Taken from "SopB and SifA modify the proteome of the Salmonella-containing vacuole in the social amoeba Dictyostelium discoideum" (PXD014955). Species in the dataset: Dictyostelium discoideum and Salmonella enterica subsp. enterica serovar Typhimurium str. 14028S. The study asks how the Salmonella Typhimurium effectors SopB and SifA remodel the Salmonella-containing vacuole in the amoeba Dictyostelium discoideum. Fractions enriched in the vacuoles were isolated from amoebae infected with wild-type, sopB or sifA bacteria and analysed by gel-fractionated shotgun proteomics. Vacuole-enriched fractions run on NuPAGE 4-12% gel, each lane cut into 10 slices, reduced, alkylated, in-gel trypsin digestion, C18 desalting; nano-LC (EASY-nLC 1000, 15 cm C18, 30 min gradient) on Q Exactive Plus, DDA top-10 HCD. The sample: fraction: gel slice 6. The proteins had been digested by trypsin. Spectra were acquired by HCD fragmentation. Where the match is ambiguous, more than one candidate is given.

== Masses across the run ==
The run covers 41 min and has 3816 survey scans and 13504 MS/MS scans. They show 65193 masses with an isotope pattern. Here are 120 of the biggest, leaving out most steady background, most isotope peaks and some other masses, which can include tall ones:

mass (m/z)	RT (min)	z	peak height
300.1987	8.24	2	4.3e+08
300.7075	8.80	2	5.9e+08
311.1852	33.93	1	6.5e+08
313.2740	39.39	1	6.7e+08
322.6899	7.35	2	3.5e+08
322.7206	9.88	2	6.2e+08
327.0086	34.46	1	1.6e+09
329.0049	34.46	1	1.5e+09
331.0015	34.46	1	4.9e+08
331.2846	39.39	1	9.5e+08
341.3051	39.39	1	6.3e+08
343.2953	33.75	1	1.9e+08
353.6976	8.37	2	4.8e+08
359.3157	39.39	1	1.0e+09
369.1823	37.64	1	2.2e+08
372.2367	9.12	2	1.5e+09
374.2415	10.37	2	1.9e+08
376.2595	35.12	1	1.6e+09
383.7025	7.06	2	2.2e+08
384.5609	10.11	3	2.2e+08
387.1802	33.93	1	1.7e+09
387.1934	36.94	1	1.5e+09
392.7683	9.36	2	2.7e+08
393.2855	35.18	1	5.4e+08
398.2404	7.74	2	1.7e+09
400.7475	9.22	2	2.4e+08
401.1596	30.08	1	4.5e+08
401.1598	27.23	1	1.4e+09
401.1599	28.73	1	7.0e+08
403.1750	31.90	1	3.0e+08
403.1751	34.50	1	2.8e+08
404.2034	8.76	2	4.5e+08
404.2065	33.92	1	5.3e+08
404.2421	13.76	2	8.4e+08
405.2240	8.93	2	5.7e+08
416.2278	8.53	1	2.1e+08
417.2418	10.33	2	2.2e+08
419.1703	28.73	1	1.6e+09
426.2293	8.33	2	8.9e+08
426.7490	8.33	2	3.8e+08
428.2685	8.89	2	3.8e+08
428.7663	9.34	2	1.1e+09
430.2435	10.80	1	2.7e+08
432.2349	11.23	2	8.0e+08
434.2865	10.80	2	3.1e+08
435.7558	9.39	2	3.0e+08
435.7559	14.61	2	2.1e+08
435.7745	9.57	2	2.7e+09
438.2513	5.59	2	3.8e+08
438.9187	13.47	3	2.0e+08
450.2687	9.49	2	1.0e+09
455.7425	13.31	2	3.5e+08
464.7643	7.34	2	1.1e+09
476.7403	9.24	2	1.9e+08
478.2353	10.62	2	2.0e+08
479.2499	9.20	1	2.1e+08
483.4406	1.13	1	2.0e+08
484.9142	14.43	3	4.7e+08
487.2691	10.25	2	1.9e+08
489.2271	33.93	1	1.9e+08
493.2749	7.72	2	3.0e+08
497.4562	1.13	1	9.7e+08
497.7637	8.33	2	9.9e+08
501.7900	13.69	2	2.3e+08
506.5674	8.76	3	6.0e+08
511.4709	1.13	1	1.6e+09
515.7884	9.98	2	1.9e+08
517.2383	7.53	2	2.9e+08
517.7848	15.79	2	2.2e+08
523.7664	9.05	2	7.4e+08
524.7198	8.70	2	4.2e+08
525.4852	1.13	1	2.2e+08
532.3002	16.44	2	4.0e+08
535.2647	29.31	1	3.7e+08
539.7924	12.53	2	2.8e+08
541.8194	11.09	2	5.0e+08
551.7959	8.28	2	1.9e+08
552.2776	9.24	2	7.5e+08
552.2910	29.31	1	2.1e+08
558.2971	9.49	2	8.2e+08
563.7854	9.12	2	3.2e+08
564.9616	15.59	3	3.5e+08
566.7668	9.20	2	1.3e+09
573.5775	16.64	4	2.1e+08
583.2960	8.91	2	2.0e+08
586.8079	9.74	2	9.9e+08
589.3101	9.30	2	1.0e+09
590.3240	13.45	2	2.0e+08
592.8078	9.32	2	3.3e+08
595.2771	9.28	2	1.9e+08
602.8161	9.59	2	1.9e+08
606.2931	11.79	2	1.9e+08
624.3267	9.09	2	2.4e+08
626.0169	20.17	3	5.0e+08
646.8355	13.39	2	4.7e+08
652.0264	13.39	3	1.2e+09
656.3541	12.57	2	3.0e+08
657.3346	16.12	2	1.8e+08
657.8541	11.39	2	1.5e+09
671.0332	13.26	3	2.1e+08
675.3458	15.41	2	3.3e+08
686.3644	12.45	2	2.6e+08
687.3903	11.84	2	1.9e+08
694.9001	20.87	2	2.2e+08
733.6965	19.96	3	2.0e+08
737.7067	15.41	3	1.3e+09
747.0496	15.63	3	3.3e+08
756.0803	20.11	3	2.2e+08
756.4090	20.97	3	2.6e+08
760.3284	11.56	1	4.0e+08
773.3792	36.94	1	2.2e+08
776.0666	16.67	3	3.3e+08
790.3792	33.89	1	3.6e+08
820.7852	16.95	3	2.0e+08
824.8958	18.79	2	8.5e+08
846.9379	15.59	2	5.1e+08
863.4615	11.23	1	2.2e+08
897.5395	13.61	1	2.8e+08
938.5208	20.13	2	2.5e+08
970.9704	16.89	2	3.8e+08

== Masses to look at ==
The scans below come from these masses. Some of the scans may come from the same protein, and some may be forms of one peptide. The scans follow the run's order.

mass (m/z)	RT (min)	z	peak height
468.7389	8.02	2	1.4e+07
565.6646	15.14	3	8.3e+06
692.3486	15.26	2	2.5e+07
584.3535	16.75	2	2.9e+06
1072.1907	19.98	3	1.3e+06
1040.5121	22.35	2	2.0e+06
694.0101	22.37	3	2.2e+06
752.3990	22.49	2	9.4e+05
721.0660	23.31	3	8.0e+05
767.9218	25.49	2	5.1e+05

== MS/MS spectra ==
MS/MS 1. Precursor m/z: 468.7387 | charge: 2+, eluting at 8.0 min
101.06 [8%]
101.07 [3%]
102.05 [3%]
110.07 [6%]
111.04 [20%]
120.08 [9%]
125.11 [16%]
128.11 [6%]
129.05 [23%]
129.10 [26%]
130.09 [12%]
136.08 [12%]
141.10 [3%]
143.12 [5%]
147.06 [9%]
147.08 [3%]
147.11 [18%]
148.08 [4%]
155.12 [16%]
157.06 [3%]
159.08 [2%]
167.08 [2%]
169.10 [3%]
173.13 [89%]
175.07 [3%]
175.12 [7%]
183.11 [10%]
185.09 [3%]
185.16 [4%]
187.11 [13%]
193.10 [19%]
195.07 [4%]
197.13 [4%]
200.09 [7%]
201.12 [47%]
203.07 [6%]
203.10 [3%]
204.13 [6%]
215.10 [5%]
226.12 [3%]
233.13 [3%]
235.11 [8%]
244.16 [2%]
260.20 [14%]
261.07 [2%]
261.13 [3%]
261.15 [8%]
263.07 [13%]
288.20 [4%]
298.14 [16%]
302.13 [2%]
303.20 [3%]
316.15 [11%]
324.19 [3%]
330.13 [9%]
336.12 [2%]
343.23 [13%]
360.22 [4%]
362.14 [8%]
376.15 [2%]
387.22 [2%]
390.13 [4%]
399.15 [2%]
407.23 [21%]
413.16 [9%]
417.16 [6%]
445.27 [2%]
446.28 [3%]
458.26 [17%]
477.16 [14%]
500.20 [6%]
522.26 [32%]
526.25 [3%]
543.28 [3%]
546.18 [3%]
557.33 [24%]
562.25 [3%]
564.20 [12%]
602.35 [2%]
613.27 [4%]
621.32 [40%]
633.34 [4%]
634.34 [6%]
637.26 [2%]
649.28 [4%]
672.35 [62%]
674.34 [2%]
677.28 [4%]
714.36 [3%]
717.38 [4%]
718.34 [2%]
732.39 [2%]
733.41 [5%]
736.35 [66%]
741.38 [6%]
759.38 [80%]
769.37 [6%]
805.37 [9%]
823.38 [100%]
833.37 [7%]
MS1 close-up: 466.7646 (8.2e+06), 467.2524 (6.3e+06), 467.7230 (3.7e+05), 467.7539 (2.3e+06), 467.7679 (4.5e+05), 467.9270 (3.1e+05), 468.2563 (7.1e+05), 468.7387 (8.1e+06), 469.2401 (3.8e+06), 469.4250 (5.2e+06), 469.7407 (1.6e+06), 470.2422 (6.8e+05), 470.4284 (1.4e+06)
Ranked matches:
* LSDVDM(ox)IK (confidence 0.99)
Fragment assignments: [(129.10, "y1-H2O"), (130.09, "y1-NH3"), (147.11, "y1"), (173.13, "a2"), (175.07, "int. SD-CO"), (183.11, "b2-H2O"), (187.11, "int. DV-CO"), (201.12, "b2"), (203.07, "int. SD"), (215.10, "int. DV"), (233.13, "int. M(ox)I-CO"), (260.20, "y2"), (261.13, "int. M(ox)I"), (263.07, "int. DM(ox)"), (298.14, "b3-H2O"), (302.13, "int. SDV"), (316.15, "b3"), (330.13, "int. DVD"), (343.23, "y3-CH4SO"), (362.14, "int. VDM(ox)"), (376.15, "int. DM(ox)I"), (407.23, "y3"), (417.16, "int. SDVD"), (458.26, "y4-CH4SO"), (477.16, "int. DVDM(ox)"), (522.26, "y4"), (557.33, "y5-CH4SO"), (621.32, "y5"), (649.28, "a6"), (672.35, "y6-CH4SO"), (677.28, "b6"), (718.34, "y6-H2O"), (736.35, "y6"), (759.38, "y7-CH4SO"), (805.37, "y7-H2O"), (823.38, "y7")]

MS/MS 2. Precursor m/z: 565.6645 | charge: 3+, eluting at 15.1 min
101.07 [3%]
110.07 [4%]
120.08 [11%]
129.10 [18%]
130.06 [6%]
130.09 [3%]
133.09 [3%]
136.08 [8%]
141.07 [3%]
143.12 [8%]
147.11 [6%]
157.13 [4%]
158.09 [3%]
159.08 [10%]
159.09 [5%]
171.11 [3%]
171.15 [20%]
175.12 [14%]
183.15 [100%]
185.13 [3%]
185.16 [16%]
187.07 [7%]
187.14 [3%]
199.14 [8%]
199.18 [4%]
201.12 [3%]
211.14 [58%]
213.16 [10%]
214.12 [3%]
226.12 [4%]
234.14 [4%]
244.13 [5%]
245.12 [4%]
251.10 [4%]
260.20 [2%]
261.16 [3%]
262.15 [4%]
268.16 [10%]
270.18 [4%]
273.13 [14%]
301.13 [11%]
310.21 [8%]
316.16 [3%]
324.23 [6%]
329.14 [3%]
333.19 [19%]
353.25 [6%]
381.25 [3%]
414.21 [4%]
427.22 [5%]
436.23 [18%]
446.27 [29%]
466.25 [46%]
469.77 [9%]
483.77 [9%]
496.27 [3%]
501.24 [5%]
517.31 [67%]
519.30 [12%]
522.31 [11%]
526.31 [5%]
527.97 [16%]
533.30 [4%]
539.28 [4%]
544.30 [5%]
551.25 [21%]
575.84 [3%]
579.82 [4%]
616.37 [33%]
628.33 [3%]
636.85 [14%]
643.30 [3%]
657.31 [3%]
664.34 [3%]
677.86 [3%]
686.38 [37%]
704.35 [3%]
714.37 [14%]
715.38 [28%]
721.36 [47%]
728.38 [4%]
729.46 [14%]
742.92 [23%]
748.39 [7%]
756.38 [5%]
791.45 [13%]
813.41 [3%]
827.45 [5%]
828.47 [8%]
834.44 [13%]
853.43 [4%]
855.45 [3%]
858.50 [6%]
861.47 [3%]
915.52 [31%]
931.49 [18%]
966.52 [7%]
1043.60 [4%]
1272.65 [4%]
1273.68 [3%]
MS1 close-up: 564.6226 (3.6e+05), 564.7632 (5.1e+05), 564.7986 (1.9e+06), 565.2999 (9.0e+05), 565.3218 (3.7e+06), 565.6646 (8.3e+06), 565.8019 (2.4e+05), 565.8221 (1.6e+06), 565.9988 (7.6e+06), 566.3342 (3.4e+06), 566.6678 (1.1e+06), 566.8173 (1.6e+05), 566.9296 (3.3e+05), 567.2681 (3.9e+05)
Ranked matches:
* LPIVNDKGELVALASR (confidence 0.99)
Fragment assignments: [(141.07, "int. AS-H2O"), (143.12, "int. VA-CO"), (157.13, "int. AL-CO"), (158.09, "y1-NH3"), (159.08, "int. AS"), (171.11, "int. VA"), (175.12, "y1"), (183.15, "a2"), (185.13, "int. AL"), (185.16, "int. IV-CO"), (187.07, "int. GE"), (211.14, "b2"), (213.16, "int. IV"), (214.12, "int. VN"), (244.13, "int. DK"), (245.12, "y2-NH3"), (262.15, "y2"), (310.21, "int. PIV"), (316.16, "y3-NH3"), (324.23, "b3"), (329.14, "int. VND"), (333.19, "y3"), (446.27, "y4"), (483.77, "b9(2+)"), (517.31, "y5"), (522.31, "y10(2+)"), (527.97, "y15(3+)"), (539.28, "int. PIVND"), (579.82, "y11(2+)"), (616.37, "y6"), (628.33, "y12-NH3(2+)"), (636.85, "y12(2+)"), (677.86, "y13-NH3(2+)"), (686.38, "y13(2+)"), (729.46, "y7"), (742.92, "y14(2+)"), (791.45, "y15(2+)"), (858.50, "y8"), (915.52, "y9"), (966.52, "b9")]

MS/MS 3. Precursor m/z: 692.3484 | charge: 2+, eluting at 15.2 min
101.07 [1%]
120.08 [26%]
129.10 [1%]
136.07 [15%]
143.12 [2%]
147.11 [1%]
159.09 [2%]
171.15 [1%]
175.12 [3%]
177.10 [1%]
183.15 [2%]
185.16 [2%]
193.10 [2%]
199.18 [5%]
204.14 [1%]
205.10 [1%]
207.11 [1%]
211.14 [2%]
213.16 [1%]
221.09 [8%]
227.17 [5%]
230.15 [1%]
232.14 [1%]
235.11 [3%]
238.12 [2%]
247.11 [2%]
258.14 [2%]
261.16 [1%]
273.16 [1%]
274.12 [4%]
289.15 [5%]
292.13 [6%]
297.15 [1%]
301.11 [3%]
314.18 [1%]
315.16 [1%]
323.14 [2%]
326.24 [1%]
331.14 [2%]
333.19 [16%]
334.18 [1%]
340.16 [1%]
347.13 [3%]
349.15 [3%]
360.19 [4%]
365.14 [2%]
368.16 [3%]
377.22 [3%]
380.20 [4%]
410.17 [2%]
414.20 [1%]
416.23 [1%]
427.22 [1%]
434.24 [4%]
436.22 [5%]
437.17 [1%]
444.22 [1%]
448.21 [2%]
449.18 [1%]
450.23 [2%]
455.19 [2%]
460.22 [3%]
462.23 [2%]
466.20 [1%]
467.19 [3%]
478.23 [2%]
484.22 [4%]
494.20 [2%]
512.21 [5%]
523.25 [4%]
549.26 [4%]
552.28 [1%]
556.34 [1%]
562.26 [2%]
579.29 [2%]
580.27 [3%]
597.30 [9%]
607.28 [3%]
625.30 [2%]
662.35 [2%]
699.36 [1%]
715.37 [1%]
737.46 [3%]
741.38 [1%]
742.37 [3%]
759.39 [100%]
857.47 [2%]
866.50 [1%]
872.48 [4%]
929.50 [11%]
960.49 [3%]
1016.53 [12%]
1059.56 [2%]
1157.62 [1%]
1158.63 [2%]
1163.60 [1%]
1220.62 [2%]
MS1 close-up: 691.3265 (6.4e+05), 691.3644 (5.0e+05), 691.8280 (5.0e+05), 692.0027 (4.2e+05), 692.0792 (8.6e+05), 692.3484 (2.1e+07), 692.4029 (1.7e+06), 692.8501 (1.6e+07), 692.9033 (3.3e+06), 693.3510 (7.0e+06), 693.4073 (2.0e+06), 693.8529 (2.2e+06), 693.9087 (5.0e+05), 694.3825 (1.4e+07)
Ranked matches:
* YGFSGIPITDTGR (confidence 0.99)
Fragment assignments: [(120.08, "Imm-F"), (136.07, "Imm-Y"), (175.12, "y1"), (177.10, "int. GF-CO"), (183.15, "int. IP-CO"), (193.10, "a2"), (205.10, "int. GF"), (207.11, "int. FS-CO"), (211.14, "int. IP"), (221.09, "b2"), (232.14, "y2"), (235.11, "int. FS"), (258.14, "int. SGI"), (274.12, "int. GFS-H2O"), (292.13, "int. GFS"), (333.19, "y3"), (340.16, "a3"), (349.15, "int. GFSG"), (368.16, "b3"), (380.20, "y7(2+)"), (427.22, "int. PITD"), (448.21, "y4"), (455.19, "b4"), (484.22, "a5"), (494.20, "b5-H2O"), (512.21, "b5"), (549.26, "y5"), (597.30, "a6"), (607.28, "b6-H2O"), (625.30, "b6"), (662.35, "y6"), (741.38, "y7-H2O"), (742.37, "y7-NH3"), (759.39, "y7"), (872.48, "y8"), (929.50, "y9"), (1016.53, "y10"), (1163.60, "y11"), (1220.62, "y12")]

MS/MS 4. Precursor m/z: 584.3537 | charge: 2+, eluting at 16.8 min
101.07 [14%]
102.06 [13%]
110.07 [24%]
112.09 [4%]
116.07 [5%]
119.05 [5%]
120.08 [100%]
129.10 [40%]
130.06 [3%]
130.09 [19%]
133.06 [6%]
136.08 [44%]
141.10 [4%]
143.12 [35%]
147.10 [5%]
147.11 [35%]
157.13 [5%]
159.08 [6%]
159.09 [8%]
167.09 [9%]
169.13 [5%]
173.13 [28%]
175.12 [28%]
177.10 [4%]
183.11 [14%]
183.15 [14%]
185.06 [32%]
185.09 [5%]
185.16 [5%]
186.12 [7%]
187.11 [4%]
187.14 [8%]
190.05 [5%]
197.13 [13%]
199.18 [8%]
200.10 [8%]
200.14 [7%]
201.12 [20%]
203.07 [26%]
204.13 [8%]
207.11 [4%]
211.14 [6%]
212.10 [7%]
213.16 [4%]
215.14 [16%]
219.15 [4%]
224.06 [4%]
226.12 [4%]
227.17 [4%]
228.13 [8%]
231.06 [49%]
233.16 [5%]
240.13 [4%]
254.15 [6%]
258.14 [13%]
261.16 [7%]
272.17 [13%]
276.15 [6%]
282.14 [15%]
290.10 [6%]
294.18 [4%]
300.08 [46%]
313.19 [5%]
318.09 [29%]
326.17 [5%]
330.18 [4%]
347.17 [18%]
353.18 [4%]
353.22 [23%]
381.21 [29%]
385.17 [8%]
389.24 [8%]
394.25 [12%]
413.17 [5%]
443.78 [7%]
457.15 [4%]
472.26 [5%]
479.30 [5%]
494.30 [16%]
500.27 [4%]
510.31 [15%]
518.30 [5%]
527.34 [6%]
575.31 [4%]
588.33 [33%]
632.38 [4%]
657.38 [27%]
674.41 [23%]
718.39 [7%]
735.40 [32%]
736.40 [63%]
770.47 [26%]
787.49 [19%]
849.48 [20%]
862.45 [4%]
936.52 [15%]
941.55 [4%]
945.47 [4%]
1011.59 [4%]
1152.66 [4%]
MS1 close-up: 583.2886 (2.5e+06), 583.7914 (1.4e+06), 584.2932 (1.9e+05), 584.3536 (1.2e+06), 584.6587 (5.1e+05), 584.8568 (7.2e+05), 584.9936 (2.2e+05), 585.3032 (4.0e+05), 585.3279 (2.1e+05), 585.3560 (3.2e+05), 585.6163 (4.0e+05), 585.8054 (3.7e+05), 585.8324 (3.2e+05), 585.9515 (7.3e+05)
Ranked matches:
* (pyro)-QVAVLFVRPR (confidence 0.99)
Fragment assignments: [(101.07, "Imm-Q"), (112.09, "Imm-R-NH3"), (120.08, "Imm-F"), (175.12, "y1"), (183.11, "a2"), (254.15, "a3"), (272.17, "y2"), (282.14, "b3"), (353.22, "a4"), (381.21, "b4"), (394.25, "y6(2+)"), (443.78, "y7(2+)"), (479.30, "y8(2+)"), (494.30, "b5"), (510.31, "y4-NH3"), (527.34, "y4"), (657.38, "y5-NH3"), (674.41, "y5"), (770.47, "y6-NH3"), (787.49, "y6")]

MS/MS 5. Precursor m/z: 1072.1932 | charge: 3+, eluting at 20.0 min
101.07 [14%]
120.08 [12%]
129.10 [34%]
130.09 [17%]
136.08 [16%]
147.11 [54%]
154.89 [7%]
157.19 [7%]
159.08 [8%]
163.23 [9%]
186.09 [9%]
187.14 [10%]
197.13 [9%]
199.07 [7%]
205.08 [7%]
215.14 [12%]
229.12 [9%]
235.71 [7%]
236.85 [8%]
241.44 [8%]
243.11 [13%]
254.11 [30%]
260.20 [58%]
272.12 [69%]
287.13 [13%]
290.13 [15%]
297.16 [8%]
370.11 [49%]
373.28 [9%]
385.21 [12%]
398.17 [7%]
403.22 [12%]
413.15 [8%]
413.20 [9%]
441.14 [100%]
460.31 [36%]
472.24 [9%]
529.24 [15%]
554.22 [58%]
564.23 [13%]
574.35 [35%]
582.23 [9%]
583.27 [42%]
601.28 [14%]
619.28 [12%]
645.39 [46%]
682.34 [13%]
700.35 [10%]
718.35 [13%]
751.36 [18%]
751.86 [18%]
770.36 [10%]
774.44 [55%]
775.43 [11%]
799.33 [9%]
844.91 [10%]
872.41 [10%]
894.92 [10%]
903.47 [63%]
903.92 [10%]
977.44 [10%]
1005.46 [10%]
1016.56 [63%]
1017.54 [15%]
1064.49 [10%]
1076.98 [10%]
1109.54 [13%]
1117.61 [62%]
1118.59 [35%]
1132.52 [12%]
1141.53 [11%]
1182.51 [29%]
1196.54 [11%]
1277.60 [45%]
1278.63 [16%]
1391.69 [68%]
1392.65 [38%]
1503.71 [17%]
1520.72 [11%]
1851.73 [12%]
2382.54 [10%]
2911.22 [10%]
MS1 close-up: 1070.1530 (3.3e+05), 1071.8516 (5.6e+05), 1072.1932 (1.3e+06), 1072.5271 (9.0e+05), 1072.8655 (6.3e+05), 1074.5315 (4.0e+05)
Ranked matches:
* STTLSEVM(ox)TTDLITGQQNC(cam)TLEEANSILK with an M+1 precursor (confidence 0.65)
* STTLSEVM(ox)TTDLITGQQN(deam)C(cam)TLEEANSILK (confidence 0.30)
Fragment assignments (first sequence): [(101.07, "Imm-Q"), (129.10, "y1-H2O"), (130.09, "y1-NH3"), (147.11, "y1"), (159.08, "int. TG"), (186.09, "int. GQ"), (187.14, "y3(2+)"), (197.13, "int. TL-H2O"), (215.14, "int. TL"), (229.12, "int. EV"), (243.11, "int. QN"), (260.20, "y2"), (272.12, "b3-H2O"), (287.13, "int. TGQ"), (290.13, "b3"), (373.28, "y3"), (385.21, "b4-H2O"), (403.22, "b4"), (460.31, "y4"), (472.24, "b5-H2O"), (574.35, "y5"), (601.28, "b6-H2O"), (645.39, "y6"), (700.35, "b7-H2O"), (718.35, "b7"), (751.36, "y13-H2O(2+)"), (751.86, "y13-NH3(2+)"), (774.44, "y7"), (894.92, "y16-NH3(2+)"), (903.47, "y8"), (1016.56, "y9"), (1117.61, "y10"), (1182.51, "b11"), (1277.60, "b12-H2O"), (1391.69, "y12")]

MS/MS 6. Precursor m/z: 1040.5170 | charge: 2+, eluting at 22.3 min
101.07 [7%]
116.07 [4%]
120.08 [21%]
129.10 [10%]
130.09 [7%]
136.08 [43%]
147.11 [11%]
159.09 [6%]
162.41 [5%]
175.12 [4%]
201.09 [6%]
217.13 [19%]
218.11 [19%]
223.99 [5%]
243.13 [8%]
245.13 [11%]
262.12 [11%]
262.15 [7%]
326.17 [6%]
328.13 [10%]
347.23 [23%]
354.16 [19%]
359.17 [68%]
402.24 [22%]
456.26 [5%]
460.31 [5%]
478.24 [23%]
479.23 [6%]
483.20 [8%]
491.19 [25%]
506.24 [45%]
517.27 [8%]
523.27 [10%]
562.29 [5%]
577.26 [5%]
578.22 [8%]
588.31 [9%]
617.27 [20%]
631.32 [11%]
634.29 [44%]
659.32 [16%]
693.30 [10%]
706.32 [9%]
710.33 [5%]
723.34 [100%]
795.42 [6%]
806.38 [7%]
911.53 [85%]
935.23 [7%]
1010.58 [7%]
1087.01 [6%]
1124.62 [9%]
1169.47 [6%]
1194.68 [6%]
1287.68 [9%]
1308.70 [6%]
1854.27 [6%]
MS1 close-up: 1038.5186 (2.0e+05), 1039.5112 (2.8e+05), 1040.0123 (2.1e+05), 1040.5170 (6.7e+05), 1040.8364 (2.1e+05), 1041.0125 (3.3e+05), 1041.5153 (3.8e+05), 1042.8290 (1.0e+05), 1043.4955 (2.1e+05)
Ranked matches:
* C(pyrocam)ALYSSQYNVPIIADGGIR (confidence 0.40)
* something else (confidence 0.60)
Fragment assignments: [(101.07, "Imm-Q"), (136.08, "Imm-Y"), (175.12, "y1"), (328.13, "b3"), (402.24, "y4"), (456.26, "y9(2+)"), (491.19, "b4"), (517.27, "y5"), (578.22, "b5"), (588.31, "y6"), (795.42, "y15(2+)"), (911.53, "y9"), (1010.58, "y10"), (1124.62, "y11"), (1169.47, "b10"), (1287.68, "y12")]

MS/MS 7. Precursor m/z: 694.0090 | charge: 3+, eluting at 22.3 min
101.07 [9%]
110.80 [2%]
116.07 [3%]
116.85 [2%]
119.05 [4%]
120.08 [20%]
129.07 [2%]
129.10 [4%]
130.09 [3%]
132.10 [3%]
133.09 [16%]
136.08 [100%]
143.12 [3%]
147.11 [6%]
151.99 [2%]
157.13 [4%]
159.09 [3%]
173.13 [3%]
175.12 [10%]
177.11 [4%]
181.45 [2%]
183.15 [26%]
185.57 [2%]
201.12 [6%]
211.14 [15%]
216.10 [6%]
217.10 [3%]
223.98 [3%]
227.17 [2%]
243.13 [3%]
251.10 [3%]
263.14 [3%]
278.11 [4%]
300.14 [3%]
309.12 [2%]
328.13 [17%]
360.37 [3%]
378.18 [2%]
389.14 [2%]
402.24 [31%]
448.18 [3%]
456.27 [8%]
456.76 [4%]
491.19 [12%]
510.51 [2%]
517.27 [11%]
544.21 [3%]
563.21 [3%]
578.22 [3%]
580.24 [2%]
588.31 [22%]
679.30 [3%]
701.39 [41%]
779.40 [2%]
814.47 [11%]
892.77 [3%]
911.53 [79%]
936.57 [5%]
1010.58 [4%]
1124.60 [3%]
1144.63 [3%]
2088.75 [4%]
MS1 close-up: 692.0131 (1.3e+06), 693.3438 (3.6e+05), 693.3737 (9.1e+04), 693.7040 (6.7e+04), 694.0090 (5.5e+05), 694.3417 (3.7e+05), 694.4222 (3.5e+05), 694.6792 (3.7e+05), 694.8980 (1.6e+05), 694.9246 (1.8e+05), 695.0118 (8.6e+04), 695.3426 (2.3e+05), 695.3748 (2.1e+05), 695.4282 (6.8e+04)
Ranked matches:
* C(pyrocam)ALYSSQYNVPIIADGGIR (confidence 0.70)
* something else (confidence 0.30)
Fragment assignments: [(101.07, "Imm-Q"), (136.08, "Imm-Y"), (175.12, "y1"), (183.15, "int. PI-CO"), (211.14, "int. PI"), (216.10, "int. SQ"), (227.17, "int. II"), (251.10, "int. YS"), (278.11, "int. YN"), (300.14, "a3"), (328.13, "b3"), (402.24, "y4"), (456.27, "y9(2+)"), (491.19, "b4"), (517.27, "y5"), (578.22, "b5"), (588.31, "y6"), (701.39, "y7"), (814.47, "y8"), (911.53, "y9")]

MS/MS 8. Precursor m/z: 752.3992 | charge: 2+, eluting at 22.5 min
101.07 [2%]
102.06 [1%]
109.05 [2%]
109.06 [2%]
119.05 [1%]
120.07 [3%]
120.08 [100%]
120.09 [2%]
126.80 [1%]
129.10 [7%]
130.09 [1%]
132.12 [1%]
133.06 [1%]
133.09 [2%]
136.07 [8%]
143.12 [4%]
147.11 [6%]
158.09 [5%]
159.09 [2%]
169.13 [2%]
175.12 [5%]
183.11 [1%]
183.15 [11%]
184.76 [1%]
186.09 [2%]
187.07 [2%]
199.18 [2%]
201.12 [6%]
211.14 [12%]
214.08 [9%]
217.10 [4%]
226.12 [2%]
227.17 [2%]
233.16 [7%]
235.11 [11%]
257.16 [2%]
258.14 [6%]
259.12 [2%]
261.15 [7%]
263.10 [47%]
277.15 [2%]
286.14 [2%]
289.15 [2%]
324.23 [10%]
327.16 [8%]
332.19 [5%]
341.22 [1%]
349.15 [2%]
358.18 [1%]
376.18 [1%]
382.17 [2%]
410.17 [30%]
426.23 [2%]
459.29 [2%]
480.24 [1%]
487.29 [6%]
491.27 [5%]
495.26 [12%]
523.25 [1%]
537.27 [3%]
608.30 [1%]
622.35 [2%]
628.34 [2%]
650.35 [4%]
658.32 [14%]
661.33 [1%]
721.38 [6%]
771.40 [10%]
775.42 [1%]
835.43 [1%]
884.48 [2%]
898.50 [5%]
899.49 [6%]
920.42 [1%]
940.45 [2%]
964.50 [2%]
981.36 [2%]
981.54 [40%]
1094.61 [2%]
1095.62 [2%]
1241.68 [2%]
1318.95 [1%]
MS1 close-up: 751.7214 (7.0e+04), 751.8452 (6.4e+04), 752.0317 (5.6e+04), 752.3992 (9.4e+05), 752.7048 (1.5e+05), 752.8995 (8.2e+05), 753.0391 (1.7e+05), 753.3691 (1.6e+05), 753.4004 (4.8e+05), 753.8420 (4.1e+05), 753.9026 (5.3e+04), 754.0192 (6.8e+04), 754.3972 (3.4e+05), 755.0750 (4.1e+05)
Ranked matches:
* FDFLPIIYYANK (confidence 0.99)
Fragment assignments: [(120.08, "Imm-F"), (129.10, "y1-H2O"), (130.09, "y1-NH3"), (136.07, "Imm-Y"), (147.11, "y1"), (158.09, "int. AN-CO"), (183.15, "int. LP-CO"), (186.09, "int. AN"), (199.18, "int. II-CO"), (211.14, "int. LP"), (227.17, "int. II"), (235.11, "a2"), (261.15, "y2"), (263.10, "b2"), (277.15, "int. IY"), (324.23, "int. LPI"), (332.19, "y3"), (349.15, "int. YAN"), (376.18, "int. DFL"), (382.17, "a3"), (410.17, "b3"), (487.29, "int. PIIY"), (491.27, "y8(2+)"), (495.26, "y4"), (523.25, "b4"), (650.35, "int. PIIYY"), (658.32, "y5"), (771.40, "y6"), (884.48, "y7"), (964.50, "y8-NH3"), (981.54, "y8"), (1094.61, "y9"), (1095.62, "y9 isotope"), (1241.68, "y10")]

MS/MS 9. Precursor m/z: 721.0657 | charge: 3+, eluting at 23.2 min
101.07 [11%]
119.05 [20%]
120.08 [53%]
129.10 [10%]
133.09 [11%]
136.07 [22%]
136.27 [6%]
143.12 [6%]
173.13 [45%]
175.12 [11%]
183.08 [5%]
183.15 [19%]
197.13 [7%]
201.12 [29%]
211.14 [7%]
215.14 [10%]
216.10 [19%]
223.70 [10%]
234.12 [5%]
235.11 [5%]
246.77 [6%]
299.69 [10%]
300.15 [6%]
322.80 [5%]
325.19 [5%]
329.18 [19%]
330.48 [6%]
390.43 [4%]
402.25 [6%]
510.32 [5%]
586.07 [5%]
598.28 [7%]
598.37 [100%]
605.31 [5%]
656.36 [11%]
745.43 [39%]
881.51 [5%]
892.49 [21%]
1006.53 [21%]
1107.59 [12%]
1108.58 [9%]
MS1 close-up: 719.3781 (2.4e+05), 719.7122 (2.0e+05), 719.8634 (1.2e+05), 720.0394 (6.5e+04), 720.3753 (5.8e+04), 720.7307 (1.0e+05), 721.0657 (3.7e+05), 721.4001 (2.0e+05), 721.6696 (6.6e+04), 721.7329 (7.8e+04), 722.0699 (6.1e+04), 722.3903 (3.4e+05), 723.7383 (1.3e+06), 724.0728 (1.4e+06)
Ranked matches:
* SIQSQPISVITNFFPVQVR with an M+1 precursor (confidence 0.99)
Fragment assignments: [(101.07, "Imm-Q"), (120.08, "Imm-F"), (173.13, "a2"), (175.12, "y1"), (183.15, "int. PI-CO"), (197.13, "int. PV"), (201.12, "b2"), (211.14, "int. PI"), (215.14, "int. IT"), (216.10, "int. QS"), (299.69, "y5(2+)"), (325.19, "int. PVQ"), (329.18, "b3"), (402.25, "y3"), (510.32, "int. PISVI"), (598.37, "y5"), (745.43, "y6"), (892.49, "y7"), (1006.53, "y8"), (1107.59, "y9")]

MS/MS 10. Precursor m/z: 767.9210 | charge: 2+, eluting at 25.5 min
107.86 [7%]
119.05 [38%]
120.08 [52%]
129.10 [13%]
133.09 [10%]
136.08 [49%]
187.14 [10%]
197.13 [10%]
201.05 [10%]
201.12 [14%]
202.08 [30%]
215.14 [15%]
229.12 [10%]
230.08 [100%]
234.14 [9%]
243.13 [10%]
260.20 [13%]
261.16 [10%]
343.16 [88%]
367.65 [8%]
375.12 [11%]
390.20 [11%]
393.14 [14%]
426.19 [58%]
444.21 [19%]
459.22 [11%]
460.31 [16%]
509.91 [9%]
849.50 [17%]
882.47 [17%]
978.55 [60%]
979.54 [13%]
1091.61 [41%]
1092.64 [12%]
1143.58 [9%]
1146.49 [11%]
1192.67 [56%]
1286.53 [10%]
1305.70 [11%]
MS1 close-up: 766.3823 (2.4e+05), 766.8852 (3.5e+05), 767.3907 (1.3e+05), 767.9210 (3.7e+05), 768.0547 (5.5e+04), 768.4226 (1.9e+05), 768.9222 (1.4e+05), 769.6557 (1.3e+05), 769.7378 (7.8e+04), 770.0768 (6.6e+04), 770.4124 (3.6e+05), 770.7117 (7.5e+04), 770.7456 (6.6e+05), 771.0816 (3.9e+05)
Ranked matches:
* NDLTIEFIESIIK (confidence 0.95)
Fragment assignments: [(120.08, "Imm-F"), (129.10, "y1-H2O"), (187.14, "int. LT-CO"), (197.13, "int. LT-H2O"), (201.12, "int. SI"), (202.08, "a2"), (215.14, "int. LT"), (229.12, "int. DL"), (230.08, "b2"), (243.13, "int. IE"), (260.20, "y2"), (261.16, "int. FI"), (343.16, "b3"), (390.20, "int. IEF"), (426.19, "b4-H2O"), (444.21, "b4"), (460.31, "y4"), (849.50, "y7"), (978.55, "y8"), (1192.67, "y10")]

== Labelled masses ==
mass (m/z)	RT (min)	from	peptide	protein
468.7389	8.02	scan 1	LSDVDM(ox)IK	impdh
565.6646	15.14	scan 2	LPIVNDKGELVALASR	impdh
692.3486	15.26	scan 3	YGFSGIPITDTGR	impdh
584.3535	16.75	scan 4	(pyro)-QVAVLFVRPR	masA
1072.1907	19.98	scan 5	STTLSEVM(ox)TTDLITGQQNC(cam)TLEEANSILK with an M+1 precursor (uncertain)	impdh
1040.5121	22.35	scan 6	C(pyrocam)ALYSSQYNVPIIADGGIR (only a guess)	impdh, if the peptide is right
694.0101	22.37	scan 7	C(pyrocam)ALYSSQYNVPIIADGGIR (uncertain)	impdh, if the peptide is right
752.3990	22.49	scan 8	FDFLPIIYYANK	CHK kinase-like domain-containing protein (Q54IU1)
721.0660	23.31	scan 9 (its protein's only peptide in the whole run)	SIQSQPISVITNFFPVQVR with an M+1 precursor	agnA (rests on one peptide)
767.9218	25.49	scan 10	NDLTIEFIESIIK	CHK kinase-like domain-containing protein (Q54IU1)

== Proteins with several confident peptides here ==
- Scans 1, 2, 3 and 5: 4 peptides of Inosine-5'-monophosphate dehydrogenase (impdh, Q54QQ0). These scans cover residues 133-140, 143-155, 176-204 and 211-226 of its 515 residues. Scans 6 and 7 may belong here too.
- Scans 8 and 10: 2 peptides of CHK kinase-like domain-containing protein (DDB_G0288519, Q54IU1). These scans cover residues 9-21 and 127-138 of its 440 residues.